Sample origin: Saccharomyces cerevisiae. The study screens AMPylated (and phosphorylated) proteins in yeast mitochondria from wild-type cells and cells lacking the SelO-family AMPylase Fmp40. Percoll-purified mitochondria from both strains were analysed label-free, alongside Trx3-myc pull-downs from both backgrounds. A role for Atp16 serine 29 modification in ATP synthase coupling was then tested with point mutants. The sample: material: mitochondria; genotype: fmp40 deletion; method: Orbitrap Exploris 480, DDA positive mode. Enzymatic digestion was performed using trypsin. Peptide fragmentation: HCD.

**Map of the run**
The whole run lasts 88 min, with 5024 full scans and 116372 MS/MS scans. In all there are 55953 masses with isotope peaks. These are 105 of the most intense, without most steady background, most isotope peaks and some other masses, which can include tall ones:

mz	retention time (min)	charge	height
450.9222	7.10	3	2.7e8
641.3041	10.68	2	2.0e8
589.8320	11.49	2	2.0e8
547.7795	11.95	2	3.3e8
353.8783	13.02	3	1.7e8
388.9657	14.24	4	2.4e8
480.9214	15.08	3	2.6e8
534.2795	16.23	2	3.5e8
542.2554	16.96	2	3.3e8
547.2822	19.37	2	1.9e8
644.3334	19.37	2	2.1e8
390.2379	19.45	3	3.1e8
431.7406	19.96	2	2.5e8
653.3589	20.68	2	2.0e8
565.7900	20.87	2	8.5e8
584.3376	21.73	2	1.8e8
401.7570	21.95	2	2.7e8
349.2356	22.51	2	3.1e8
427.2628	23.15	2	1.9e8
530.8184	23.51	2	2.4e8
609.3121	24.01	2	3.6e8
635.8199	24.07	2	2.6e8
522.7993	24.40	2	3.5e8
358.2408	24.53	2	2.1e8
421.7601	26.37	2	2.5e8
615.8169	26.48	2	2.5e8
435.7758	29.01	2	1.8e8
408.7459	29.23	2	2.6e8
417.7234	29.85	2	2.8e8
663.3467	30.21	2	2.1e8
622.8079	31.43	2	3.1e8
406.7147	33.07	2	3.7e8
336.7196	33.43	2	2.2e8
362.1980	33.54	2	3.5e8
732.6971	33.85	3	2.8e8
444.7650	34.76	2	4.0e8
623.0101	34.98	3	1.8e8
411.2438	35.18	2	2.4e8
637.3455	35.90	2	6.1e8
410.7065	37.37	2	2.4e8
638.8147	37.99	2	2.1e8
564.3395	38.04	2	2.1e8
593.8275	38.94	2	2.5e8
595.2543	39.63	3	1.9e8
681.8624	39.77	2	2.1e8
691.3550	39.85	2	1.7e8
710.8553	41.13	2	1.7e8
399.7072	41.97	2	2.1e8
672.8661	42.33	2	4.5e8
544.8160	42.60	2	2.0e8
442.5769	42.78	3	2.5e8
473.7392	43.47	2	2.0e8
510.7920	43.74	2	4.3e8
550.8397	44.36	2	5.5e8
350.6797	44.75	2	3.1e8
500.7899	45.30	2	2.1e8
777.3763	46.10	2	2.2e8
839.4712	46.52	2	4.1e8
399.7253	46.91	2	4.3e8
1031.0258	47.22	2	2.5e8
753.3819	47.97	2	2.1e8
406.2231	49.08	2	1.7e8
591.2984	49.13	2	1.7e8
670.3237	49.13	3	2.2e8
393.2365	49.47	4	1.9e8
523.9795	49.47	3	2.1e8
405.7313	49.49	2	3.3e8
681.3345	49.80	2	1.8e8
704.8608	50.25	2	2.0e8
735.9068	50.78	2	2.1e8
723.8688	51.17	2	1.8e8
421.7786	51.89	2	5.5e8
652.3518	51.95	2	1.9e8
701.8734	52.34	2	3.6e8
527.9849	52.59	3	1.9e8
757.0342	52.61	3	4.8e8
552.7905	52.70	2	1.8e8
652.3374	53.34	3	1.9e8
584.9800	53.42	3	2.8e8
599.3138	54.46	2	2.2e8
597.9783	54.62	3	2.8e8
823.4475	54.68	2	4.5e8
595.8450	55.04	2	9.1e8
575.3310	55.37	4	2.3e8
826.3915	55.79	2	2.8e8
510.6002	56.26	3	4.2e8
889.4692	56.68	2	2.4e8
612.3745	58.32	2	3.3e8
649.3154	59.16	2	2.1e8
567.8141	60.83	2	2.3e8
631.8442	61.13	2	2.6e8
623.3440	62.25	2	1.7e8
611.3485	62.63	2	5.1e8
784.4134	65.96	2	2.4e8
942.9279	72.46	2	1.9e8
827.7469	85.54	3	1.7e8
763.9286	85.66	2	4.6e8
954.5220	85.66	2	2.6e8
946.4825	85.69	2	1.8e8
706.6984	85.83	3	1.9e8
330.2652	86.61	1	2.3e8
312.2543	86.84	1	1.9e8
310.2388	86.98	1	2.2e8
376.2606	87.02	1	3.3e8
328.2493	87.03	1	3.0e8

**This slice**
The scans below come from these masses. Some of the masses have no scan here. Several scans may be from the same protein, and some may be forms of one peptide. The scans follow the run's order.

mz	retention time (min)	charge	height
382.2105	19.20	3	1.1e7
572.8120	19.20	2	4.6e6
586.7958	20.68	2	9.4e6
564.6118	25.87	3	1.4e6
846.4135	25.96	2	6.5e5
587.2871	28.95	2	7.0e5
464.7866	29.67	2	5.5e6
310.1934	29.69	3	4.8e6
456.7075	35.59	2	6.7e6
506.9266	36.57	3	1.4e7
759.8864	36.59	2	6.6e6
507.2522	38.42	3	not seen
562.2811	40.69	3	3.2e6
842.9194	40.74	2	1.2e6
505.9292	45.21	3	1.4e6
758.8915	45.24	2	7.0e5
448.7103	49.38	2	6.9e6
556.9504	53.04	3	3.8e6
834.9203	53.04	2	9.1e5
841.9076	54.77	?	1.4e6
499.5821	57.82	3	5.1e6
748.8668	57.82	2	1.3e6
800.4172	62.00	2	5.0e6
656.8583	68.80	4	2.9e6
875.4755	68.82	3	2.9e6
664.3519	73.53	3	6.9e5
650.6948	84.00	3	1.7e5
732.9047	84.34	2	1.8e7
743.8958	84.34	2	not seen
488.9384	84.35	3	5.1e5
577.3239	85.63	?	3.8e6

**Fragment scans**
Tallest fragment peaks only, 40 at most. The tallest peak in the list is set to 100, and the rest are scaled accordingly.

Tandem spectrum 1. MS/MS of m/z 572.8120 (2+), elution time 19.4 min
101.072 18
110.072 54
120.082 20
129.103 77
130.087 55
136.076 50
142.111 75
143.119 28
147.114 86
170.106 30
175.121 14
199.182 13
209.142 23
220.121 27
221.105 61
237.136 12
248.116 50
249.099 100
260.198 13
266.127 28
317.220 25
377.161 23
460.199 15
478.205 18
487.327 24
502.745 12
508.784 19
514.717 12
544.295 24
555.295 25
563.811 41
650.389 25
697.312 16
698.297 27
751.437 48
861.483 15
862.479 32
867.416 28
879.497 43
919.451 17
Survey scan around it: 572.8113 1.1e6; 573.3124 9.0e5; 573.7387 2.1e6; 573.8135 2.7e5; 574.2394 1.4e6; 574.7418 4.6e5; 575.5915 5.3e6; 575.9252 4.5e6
Leading candidate: QHQTYGLGIK
Est. probability: 99%
Annotated peaks: 147.114: y1 | 260.198: y2 | 317.220: y3 | 487.327: y5 | 650.389: y6 | 751.437: y7 | 879.497: y8 | 508.784: y9++ | 266.127: b2 | 129.103: y1-H2O | 130.087: y1-NH3 | 861.483: y8-H2O | 862.479: y8-NH3 | 248.116: b2-H2O | 249.099: b2-NH3 | 377.161: b3-NH3 | 478.205: b4-NH3 | 697.312: b6-H2O | 698.297: b6-NH3 | 867.416: b8-H2O | 101.072: a1 | 563.811: precursor-H2O++ | 110.072: immonium H | 136.076: immonium Y

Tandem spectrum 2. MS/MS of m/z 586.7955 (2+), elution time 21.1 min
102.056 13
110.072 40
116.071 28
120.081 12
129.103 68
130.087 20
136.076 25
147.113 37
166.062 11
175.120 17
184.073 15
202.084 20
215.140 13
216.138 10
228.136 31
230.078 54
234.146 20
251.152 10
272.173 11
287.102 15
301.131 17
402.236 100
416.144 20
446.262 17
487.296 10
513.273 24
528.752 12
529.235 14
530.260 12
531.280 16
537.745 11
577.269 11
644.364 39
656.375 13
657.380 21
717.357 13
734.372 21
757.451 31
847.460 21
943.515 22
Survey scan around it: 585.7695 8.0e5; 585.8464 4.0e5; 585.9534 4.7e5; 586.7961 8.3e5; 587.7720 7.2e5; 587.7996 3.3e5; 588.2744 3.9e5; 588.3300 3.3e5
Leading candidate: NDGEILEPASK
Est. probability: 99%
Annotated peaks: 147.113: y1 | 234.146: y2 | 402.236: y4 | 531.280: y5 | 644.364: y6 | 757.451: y7 | 943.515: y9 | 230.078: b2 | 287.102: b3 | 416.144: b4 | 529.235: b5 | 129.103: y1-H2O | 130.087: y1-NH3 | 216.138: y2-H2O | 513.273: y5-H2O | 202.084: a2 | 102.056: immonium E

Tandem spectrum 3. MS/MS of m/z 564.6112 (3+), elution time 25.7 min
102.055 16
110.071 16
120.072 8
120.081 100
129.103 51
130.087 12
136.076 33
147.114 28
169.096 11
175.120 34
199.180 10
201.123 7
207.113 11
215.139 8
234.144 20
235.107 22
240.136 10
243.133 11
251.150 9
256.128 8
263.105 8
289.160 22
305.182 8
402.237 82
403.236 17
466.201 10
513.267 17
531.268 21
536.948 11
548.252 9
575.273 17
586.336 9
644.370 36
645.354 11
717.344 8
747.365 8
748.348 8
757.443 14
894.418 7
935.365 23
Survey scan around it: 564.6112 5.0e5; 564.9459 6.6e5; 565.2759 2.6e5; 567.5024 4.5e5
Compared with scan 2, the neutral mass is about 519.24 Da heavier. Recurring here: scan 2's y1, y2, y4, y5, y6 and y7. Moved by the same mass: that scan's b4 to 935.365 (b8 here).
Leading candidate: FDEKNDGEILEPASK
Est. probability: 99%
Annotated peaks: 147.114: y1 | 234.144: y2 | 305.182: y3 | 402.237: y4 | 531.268: y5 | 644.370: y6 | 757.443: y7 | 263.105: b2 | 935.365: b8 | 129.103: y1-H2O | 130.087: y1-NH3 | 513.267: y5-H2O | 235.107: a2 | 169.096: internal PA | 215.139: internal EI-CO | 243.133: internal EI | 256.128: internal PAS | 102.055: immonium E | 120.081: immonium F

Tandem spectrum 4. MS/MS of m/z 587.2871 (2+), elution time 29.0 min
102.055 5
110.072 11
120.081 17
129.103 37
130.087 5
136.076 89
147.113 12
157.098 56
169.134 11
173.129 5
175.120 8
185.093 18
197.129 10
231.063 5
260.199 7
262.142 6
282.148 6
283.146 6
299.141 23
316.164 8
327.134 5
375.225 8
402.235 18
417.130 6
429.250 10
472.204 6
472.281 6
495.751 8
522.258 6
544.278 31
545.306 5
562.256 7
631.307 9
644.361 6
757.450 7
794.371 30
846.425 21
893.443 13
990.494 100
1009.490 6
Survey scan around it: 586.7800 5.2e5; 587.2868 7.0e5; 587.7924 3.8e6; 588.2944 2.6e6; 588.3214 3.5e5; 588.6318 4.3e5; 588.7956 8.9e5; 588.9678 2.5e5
Compared with scan 2, this peptide measures about 0.98 Da heavier. The peaks in common include scan 2's y1, y4, y6 and y7. Shifted by that mass: scan 2's b2 to 231.063, b4 to 417.130.
Leading candidate: N[Deamidated]DGEILEPASK
Est. probability: 85%
Annotated peaks: 147.113: y1 | 402.235: y4 | 644.361: y6 | 757.450: y7 | 231.063: b2 | 417.130: b4 | 129.103: y1-H2O | 130.087: y1-NH3 | 102.055: immonium E

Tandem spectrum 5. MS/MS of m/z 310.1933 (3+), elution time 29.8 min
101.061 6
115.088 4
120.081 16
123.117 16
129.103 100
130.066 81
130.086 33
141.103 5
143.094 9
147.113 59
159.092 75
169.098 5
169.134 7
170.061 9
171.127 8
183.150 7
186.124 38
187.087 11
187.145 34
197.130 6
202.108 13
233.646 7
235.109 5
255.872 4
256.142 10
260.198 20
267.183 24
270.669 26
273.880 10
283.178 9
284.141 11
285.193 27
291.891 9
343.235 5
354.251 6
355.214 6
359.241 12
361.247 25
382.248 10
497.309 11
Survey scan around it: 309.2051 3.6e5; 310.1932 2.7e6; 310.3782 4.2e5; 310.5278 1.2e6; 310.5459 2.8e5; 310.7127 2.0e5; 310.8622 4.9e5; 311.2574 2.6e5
Leading candidate: GKVPWTLK
Est. probability: 99%
Annotated peaks: 147.113: y1 | 260.198: y2 | 361.247: y3 | 186.124: b2 | 285.193: b3 | 382.248: b4 | 129.103: y1-H2O | 130.086: y1-NH3 | 343.235: y3-H2O | 169.098: b2-NH3 | 267.183: b3-H2O | 354.251: a4 | 169.134: internal VP-CO | 197.130: internal VP | 284.141: internal PW | 159.092: immonium W

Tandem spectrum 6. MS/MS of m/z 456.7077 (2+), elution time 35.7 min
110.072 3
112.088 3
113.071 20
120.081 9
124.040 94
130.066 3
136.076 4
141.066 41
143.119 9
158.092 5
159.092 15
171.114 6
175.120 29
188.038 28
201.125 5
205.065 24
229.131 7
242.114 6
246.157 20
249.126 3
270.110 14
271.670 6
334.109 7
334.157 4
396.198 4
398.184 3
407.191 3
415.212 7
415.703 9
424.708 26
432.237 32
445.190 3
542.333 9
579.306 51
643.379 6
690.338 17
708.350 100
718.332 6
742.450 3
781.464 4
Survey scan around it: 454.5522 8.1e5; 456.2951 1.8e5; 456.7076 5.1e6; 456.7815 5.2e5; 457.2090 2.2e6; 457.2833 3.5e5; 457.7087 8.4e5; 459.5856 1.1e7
Leading candidate: GM[Oxidation]EFWAR
Est. probability: 99%
Annotated peaks: 175.120: y1 | 246.157: y2 | 432.237: y3 | 579.306: y4 | 708.350: y5 | 205.065: b2 | 334.109: b3 | 158.092: y1-NH3 | 229.131: y2-NH3 | 415.212: y3-NH3 | 690.338: y5-H2O | 141.066: b2-CH4SO | 270.110: b3-CH4SO | 424.708: precursor-CH4SO++ | 334.157: internal FW | 112.088: immonium R-NH3 | 120.081: immonium F | 159.092: immonium W

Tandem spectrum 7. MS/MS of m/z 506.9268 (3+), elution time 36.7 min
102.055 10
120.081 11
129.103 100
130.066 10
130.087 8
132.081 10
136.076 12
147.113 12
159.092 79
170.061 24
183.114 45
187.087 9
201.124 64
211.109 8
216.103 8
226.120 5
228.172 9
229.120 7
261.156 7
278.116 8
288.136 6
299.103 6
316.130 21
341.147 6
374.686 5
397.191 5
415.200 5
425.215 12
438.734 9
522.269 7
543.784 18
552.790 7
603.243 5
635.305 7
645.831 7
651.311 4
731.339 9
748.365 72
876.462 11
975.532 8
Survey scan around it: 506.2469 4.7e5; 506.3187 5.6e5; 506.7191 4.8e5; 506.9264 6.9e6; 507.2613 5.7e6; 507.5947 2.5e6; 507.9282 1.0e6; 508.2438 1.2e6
Leading candidate: EVWEVKPENFNK
Est. probability: 99%
Annotated peaks: 147.113: y1 | 261.156: y2 | 522.269: y4 | 651.311: y5 | 748.365: y6 | 374.686: y6++ | 876.462: y7 | 438.734: y7++ | 975.532: y8 | 552.790: y9++ | 645.831: y10++ | 229.120: b2 | 415.200: b3 | 129.103: y1-H2O | 130.087: y1-NH3 | 731.339: y6-NH3 | 543.784: y9-H2O++ | 211.109: b2-H2O | 397.191: b3-H2O | 102.055: a1 | 201.124: a2 | 228.172: internal VK | 288.136: internal WE-CO | 316.130: internal WE | 341.147: internal PEN | 120.081: immonium F | 159.092: immonium W

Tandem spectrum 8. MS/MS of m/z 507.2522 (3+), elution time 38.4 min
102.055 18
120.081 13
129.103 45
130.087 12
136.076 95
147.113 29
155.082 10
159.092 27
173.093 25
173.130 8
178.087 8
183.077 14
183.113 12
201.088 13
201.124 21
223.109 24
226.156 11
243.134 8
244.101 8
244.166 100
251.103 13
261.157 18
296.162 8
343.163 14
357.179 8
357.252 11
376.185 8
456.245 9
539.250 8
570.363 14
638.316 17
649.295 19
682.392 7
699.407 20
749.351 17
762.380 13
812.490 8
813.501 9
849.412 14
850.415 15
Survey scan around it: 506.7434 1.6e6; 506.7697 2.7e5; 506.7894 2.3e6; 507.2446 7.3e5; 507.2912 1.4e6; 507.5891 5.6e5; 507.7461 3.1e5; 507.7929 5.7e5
Leading candidate: EVWEVKPEN[Deamidated]FNK
Est. probability: 45%
Competing matches: EVWEVKPENFN[Deamidated]K (5%)
Localization is not certain.
Annotated peaks, assuming the first: 147.113: y1 | 261.157: y2 | 749.351: y6 | 129.103: y1-H2O | 130.087: y1-NH3 | 102.055: a1 | 201.124: a2 | 120.081: immonium F | 159.092: immonium W

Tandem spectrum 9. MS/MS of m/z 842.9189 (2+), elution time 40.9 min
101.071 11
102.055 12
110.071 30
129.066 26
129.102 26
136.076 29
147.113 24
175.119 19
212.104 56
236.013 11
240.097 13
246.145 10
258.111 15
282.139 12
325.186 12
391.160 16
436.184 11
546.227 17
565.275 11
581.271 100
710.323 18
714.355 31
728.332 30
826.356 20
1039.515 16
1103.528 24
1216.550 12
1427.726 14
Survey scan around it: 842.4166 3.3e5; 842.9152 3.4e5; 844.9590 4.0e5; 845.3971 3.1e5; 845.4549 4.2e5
Leading candidate: EQPNITTEILHM[Oxidation]DK
Est. probability: 90%
Annotated peaks: 147.113: y1 | 546.227: y4 | 1103.528: y9 | 1427.726: y12 | 714.355: y12++ | 258.111: b2 | 129.102: y1-H2O | 391.160: y3-H2O | 240.097: b2-H2O | 102.055: a1 | 325.186: internal PNI | 101.071: immonium Q | 110.071: immonium H

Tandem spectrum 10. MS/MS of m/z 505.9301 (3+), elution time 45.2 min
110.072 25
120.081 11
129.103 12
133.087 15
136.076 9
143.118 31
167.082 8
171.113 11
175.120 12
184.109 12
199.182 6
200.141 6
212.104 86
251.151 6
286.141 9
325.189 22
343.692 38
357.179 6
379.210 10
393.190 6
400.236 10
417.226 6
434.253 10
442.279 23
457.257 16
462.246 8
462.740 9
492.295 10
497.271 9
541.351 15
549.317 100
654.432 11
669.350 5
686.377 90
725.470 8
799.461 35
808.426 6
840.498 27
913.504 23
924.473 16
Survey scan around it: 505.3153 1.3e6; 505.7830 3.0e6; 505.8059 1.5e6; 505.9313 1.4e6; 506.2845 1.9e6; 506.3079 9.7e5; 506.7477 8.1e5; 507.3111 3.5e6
Leading candidate: ESSIYKELYEVR
Est. probability: 60%
Annotated peaks: 175.120: y1 | 808.426: y6 | 136.076: immonium Y

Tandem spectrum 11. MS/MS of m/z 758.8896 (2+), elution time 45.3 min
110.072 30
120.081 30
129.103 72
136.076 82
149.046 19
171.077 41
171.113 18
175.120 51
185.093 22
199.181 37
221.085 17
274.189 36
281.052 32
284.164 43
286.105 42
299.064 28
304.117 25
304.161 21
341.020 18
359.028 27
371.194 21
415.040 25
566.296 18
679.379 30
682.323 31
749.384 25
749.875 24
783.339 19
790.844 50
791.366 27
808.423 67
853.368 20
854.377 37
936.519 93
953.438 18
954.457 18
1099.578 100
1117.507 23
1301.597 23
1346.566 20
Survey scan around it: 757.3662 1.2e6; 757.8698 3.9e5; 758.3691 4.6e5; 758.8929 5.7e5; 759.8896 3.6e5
Leading candidate: ESSIYKELYEVR isolated at M+1
Est. probability: 99%
Annotated peaks: 175.120: y1 | 274.189: y2 | 566.296: y4 | 679.379: y5 | 808.423: y6 | 936.519: y7 | 1099.578: y8 | 304.117: b3 | 286.105: b3-H2O | 749.384: precursor-H2O++ | 749.875: precursor-NH3++ | 136.076: immonium Y

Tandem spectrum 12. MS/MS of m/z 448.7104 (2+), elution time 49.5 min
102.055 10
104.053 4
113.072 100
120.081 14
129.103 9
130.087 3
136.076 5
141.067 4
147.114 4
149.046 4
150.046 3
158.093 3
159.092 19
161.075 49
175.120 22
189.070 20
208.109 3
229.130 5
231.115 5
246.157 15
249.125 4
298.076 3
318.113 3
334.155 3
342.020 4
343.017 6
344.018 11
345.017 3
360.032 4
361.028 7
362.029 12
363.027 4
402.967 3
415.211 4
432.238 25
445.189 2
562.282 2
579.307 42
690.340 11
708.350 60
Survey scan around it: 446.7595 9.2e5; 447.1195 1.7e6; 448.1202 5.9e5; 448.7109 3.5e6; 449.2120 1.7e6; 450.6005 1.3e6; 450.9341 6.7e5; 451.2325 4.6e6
Relative to scan 6, the neutral mass is about 15.99 Da lighter. Shared peaks include that scan's y1, y2, y3, y4 and y5. Moved by the same mass: scan 6's b2 to 189.070, b3 to 318.113.
Leading candidate: GMEFWAR
Est. probability: 99%
Annotated peaks: 175.120: y1 | 246.157: y2 | 432.238: y3 | 579.307: y4 | 708.350: y5 | 189.070: b2 | 318.113: b3 | 158.093: y1-NH3 | 229.130: y2-NH3 | 415.211: y3-NH3 | 562.282: y4-NH3 | 690.340: y5-H2O | 161.075: a2 | 334.155: internal FW | 102.055: immonium E | 104.053: immonium M | 120.081: immonium F | 159.092: immonium W

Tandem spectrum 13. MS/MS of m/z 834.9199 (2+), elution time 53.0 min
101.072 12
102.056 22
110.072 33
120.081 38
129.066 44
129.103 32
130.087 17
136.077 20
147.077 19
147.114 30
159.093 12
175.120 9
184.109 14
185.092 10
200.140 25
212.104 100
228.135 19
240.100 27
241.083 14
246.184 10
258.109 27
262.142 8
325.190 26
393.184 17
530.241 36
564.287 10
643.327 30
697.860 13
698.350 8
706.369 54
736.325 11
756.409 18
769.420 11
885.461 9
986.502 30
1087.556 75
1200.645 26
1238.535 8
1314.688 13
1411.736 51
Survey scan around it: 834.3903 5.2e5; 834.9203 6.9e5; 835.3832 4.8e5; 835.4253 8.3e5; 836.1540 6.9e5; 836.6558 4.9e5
Compared with scan 9, this peptide measures about 16.00 Da lighter. Shared peaks include that scan's b2 and y1. Shifted by that mass, divided by the ion's charge: that scan's y4 to 530.241, y12 to 1411.736, y12++ to 706.369.
Leading candidate: EQPNITTEILHMDK
Est. probability: 99%
Annotated peaks: 147.114: y1 | 262.142: y2 | 393.184: y3 | 530.241: y4 | 643.327: y5 | 756.409: y6 | 885.461: y7 | 986.502: y8 | 1087.556: y9 | 1200.645: y10 | 1314.688: y11 | 1411.736: y12 | 706.369: y12++ | 258.109: b2 | 129.103: y1-H2O | 130.087: y1-NH3 | 697.860: y12-NH3++ | 240.100: b2-H2O | 241.083: b2-NH3 | 564.287: b5-H2O | 102.056: a1 | 184.109: internal PN-CO | 200.140: internal NI-CO | 212.104: internal PN | 228.135: internal NI | 325.190: internal PNI | 101.072: immonium Q | 110.072: immonium H

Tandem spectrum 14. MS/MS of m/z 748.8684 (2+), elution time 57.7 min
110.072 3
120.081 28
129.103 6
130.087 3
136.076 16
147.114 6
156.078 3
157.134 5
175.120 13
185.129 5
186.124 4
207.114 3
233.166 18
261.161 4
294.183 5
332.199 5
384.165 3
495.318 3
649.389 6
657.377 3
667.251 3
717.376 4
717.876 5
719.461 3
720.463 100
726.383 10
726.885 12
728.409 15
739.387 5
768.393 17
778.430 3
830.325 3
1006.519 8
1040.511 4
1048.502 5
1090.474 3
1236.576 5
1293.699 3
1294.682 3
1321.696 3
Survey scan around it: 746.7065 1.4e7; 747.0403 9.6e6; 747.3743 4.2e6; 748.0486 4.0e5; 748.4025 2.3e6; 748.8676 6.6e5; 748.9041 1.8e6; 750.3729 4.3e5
Leading candidate: FIDDPMHAYIFK
Est. probability: 99%
Annotated peaks: 147.114: y1 | 294.183: y2 | 778.430: y6 | 1006.519: y8 | 1236.576: y10 | 261.161: b2 | 1090.474: b9 | 129.103: y1-H2O | 130.087: y1-NH3 | 233.166: a2 | 110.072: immonium H | 120.081: immonium F | 136.076: immonium Y

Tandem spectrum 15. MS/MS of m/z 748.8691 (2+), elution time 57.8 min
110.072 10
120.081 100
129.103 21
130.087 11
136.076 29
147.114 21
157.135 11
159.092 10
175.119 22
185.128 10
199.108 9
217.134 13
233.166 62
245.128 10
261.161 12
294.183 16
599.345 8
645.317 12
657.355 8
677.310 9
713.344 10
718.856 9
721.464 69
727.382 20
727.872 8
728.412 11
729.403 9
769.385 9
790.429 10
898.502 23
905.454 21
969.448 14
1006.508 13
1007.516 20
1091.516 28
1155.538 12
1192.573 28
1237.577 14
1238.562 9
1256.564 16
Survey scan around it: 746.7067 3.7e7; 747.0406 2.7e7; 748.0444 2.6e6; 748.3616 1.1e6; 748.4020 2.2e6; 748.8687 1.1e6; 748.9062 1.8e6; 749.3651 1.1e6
Same precursor as scan 14 and at about the same time. The peaks in common include that scan's b2, y1, y2 and y8.
Leading candidate: FIDDPMHAYIFK
Est. probability: 90%
Annotated peaks: 147.114: y1 | 294.183: y2 | 1006.508: y8 | 261.161: b2 | 129.103: y1-H2O | 130.087: y1-NH3 | 233.166: a2 | 713.344: internal PMHAYI | 110.072: immonium H | 120.081: immonium F | 136.076: immonium Y

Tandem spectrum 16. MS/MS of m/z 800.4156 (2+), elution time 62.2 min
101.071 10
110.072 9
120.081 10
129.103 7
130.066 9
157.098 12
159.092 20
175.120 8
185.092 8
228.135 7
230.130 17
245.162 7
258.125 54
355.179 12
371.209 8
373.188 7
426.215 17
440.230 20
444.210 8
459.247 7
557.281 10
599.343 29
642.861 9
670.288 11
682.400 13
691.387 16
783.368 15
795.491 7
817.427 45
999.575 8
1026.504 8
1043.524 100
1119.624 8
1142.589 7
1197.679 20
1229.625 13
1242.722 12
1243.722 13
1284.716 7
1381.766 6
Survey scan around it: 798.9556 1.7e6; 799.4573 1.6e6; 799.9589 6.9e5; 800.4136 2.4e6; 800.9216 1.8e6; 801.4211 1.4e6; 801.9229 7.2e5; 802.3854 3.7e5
Leading candidate: WAISVPEPSQMINK
Est. probability: 90%
Annotated peaks: 817.427: y7 | 1043.524: y9 | 1142.589: y10 | 1229.625: y11 | 258.125: b2 | 371.209: b3 | 129.103: y1-H2O | 1026.504: y9-NH3 | 440.230: b4-H2O | 230.130: a2 | 157.098: internal PS-CO | 185.092: internal PS | 228.135: internal IN | 557.281: internal PSQMI | 670.288: internal PEPSQM | 101.071: immonium Q | 159.092: immonium W

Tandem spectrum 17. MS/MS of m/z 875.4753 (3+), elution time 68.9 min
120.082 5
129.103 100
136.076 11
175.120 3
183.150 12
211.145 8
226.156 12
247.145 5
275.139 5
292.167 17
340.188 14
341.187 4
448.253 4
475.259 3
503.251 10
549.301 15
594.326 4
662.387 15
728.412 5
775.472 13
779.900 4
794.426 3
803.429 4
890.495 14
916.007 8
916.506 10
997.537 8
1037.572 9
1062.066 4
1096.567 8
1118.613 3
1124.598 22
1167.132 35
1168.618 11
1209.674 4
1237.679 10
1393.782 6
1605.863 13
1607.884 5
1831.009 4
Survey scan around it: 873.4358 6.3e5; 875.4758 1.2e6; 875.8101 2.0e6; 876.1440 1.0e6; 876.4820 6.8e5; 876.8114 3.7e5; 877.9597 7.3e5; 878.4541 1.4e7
Leading candidate: YKPIEYPKPDGVISFDILTSVSR
Est. probability: 99%
Annotated peaks: 175.120: y1 | 448.253: y4 | 549.301: y5 | 662.387: y6 | 775.472: y7 | 890.495: y8 | 1037.572: y9 | 1124.598: y10 | 1237.679: y11 | 1393.782: y13 | 1605.863: y15 | 803.429: y15++ | 1831.009: y17 | 916.007: y17++ | 997.537: y18++ | 1062.066: y19++ | 1118.613: y20++ | 1167.132: y21++ | 292.167: b2 | 794.426: b14++ | 275.139: b2-NH3 | 183.150: internal PI-CO | 211.145: internal PI | 226.156: internal KP | 340.188: internal PIE | 341.187: internal KPD | 503.251: internal PIEY | 594.326: internal PKPDGV | 120.082: immonium F | 136.076: immonium Y | 916.506: y17++ 13C

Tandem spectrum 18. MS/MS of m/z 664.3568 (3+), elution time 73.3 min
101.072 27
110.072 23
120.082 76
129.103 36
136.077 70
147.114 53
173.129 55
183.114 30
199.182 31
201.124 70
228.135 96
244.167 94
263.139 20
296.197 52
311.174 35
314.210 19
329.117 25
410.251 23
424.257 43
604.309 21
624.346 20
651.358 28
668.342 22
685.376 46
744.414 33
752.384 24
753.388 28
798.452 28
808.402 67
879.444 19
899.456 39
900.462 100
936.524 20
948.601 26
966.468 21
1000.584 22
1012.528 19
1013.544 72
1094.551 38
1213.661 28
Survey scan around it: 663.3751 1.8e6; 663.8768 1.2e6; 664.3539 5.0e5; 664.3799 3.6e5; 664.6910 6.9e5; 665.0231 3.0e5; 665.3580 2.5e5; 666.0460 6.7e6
Leading candidate: LNFPGGVLVGASAGFM[Oxidation]NVPK
Est. probability: 99%
Annotated peaks: 147.114: y1 | 244.167: y2 | 604.309: y5 | 808.402: y7 | 879.444: y8 | 966.468: y9 | 1094.551: y11 | 228.135: b2 | 685.376: b7 | 798.452: b8 | 129.103: y1-H2O | 668.342: b7-NH3 | 936.524: b10-H2O | 311.174: internal NVP | 424.257: internal PGGVL | 120.082: immonium F

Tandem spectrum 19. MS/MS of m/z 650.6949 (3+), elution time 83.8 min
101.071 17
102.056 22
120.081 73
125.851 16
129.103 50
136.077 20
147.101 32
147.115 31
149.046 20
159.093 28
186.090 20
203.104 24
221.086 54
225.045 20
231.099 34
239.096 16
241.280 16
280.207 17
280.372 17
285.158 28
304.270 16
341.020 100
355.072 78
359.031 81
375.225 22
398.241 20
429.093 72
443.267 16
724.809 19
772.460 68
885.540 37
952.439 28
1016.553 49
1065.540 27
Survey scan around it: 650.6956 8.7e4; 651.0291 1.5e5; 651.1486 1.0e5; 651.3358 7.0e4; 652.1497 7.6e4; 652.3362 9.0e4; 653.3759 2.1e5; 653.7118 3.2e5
Leading candidate: TEFKPFDSLIGQVILDK
Est. probability: 90%
Annotated peaks: 147.115: y1 | 375.225: y3 | 772.460: y7 | 885.540: y8 | 443.267: y8++ | 231.099: b2 | 952.439: b8 | 1065.540: b9 | 129.103: y1-H2O | 203.104: a2 | 285.158: internal GQV | 398.241: internal IGQV | 101.071: immonium Q | 102.056: immonium E | 120.081: immonium F

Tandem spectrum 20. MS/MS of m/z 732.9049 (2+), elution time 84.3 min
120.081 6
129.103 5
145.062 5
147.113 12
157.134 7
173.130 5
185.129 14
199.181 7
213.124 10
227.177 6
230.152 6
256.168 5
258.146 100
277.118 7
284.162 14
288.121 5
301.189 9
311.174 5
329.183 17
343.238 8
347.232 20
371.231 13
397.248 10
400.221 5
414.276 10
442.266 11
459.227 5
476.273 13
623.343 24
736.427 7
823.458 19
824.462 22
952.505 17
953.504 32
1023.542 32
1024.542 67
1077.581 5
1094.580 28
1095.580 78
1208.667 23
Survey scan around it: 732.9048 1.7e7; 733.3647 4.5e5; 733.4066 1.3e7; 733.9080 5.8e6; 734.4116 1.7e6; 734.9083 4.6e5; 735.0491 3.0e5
Leading candidate: SGLLAAESIFESIK
Est. probability: 99%
Annotated peaks: 147.113: y1 | 347.232: y3 | 476.273: y4 | 623.343: y5 | 736.427: y6 | 823.458: y7 | 952.505: y8 | 1023.542: y9 | 1094.580: y10 | 145.062: b2 | 258.146: b3 | 371.231: b4 | 442.266: b5 | 129.103: y1-H2O | 824.462: b9-H2O | 230.152: a3 | 343.238: a4 | 414.276: a5 | 157.134: internal LA-CO | 185.129: internal LA | 199.181: internal LL-CO | 227.177: internal LL | 256.168: internal LAA | 277.118: internal FE | 288.121: internal AES | 120.081: immonium F

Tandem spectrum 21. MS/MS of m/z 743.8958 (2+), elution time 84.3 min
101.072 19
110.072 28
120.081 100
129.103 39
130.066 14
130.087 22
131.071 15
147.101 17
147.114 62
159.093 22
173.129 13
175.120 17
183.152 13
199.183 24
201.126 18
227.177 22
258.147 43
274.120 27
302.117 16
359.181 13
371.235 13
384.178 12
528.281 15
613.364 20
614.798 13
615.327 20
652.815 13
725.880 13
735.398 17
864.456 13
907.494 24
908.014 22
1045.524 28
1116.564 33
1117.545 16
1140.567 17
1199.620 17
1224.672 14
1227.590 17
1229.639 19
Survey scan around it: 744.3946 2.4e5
Compared with scan 20, the neutral mass is about 21.98 Da heavier. Shared peaks include that scan's b3, b4 and y1. Moved by the same mass: that scan's y9 to 1045.524, y10 to 1116.564.
Leading candidate: SGLLAAESIFESIK, carrying a sodium ion in place of a proton (+21.982 Da) at an undetermined site
Est. probability: 90%
Annotated peaks: 147.114: y1 | 1045.524: y9 | 1116.564: y10 | 1229.639: y11 | 615.327: y11++ | 258.147: b3 | 371.235: b4 | 864.456: b9 | 1140.567: b11 | 1227.590: b12 | 129.103: y1-H2O | 130.087: y1-NH3 | 173.129: internal SI-CO | 199.183: internal LL-CO | 201.126: internal SI | 227.177: internal LL | 120.081: immonium F

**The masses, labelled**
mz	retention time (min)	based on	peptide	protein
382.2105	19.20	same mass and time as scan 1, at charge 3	QHQTYGLGIK	CIR2
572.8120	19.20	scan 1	QHQTYGLGIK	CIR2
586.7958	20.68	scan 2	NDGEILEPASK	CIR2
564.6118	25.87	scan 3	FDEKNDGEILEPASK	CIR2
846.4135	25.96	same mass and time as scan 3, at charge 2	FDEKNDGEILEPASK	CIR2
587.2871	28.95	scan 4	N[Deamidated]DGEILEPASK	CIR2
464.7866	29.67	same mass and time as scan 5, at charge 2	GKVPWTLK	CIR2
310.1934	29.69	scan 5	GKVPWTLK	CIR2
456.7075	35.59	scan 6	GM[Oxidation]EFWAR	CIR2
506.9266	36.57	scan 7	EVWEVKPENFNK	CIR2
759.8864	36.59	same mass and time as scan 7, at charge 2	EVWEVKPENFNK	CIR2
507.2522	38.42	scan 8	EVWEVKPEN[Deamidated]FNK (only a guess)	CIR2, if the peptide is right
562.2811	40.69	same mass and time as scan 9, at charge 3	EQPNITTEILHM[Oxidation]DK	COQ4
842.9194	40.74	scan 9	EQPNITTEILHM[Oxidation]DK	COQ4
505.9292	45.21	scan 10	ESSIYKELYEVR (uncertain)	CIR2, if the peptide is right
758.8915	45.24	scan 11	ESSIYKELYEVR isolated at M+1	CIR2
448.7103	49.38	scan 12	GMEFWAR	CIR2
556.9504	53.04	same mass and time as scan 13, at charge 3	EQPNITTEILHMDK	COQ4
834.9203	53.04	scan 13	EQPNITTEILHMDK	COQ4
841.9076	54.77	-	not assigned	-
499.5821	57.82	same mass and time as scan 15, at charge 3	FIDDPMHAYIFK	COQ4
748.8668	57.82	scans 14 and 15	FIDDPMHAYIFK	COQ4
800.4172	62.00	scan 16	WAISVPEPSQMINK	CIR2
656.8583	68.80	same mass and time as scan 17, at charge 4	YKPIEYPKPDGVISFDILTSVSR	CIR2
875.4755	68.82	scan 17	YKPIEYPKPDGVISFDILTSVSR	CIR2
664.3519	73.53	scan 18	LNFPGGVLVGASAGFM[Oxidation]NVPK	CIR2
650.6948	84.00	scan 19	TEFKPFDSLIGQVILDK	TRM5
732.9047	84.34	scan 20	SGLLAAESIFESIK	CIR2
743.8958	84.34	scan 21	SGLLAAESIFESIK with a sodium ion in place of a proton (+21.982 Da); the site is not settled	CIR2
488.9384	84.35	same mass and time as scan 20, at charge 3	SGLLAAESIFESIK	CIR2
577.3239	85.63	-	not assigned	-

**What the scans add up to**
- Scans 1, 2, 3, 4, 5, 6, 7, 11, 12, 16, 17, 18, 20 and 21: 11 peptides of Probable electron transfer flavoprotein-ubiquinone oxidoreductase, mitochondrial (CIR2, Q08822). These scans cover residues 154-167, 233-239, 266-287, 374-393, 403-416, 451-462 and 490-535 of its 631 residues. Scans 8 and 10 may belong here too.
- Scans 9, 13, 14 and 15: 2 peptides of Ubiquinone biosynthesis protein COQ4, mitochondrial (COQ4, O13525). These scans cover residues 148-161 and 193-204 of its 335 residues.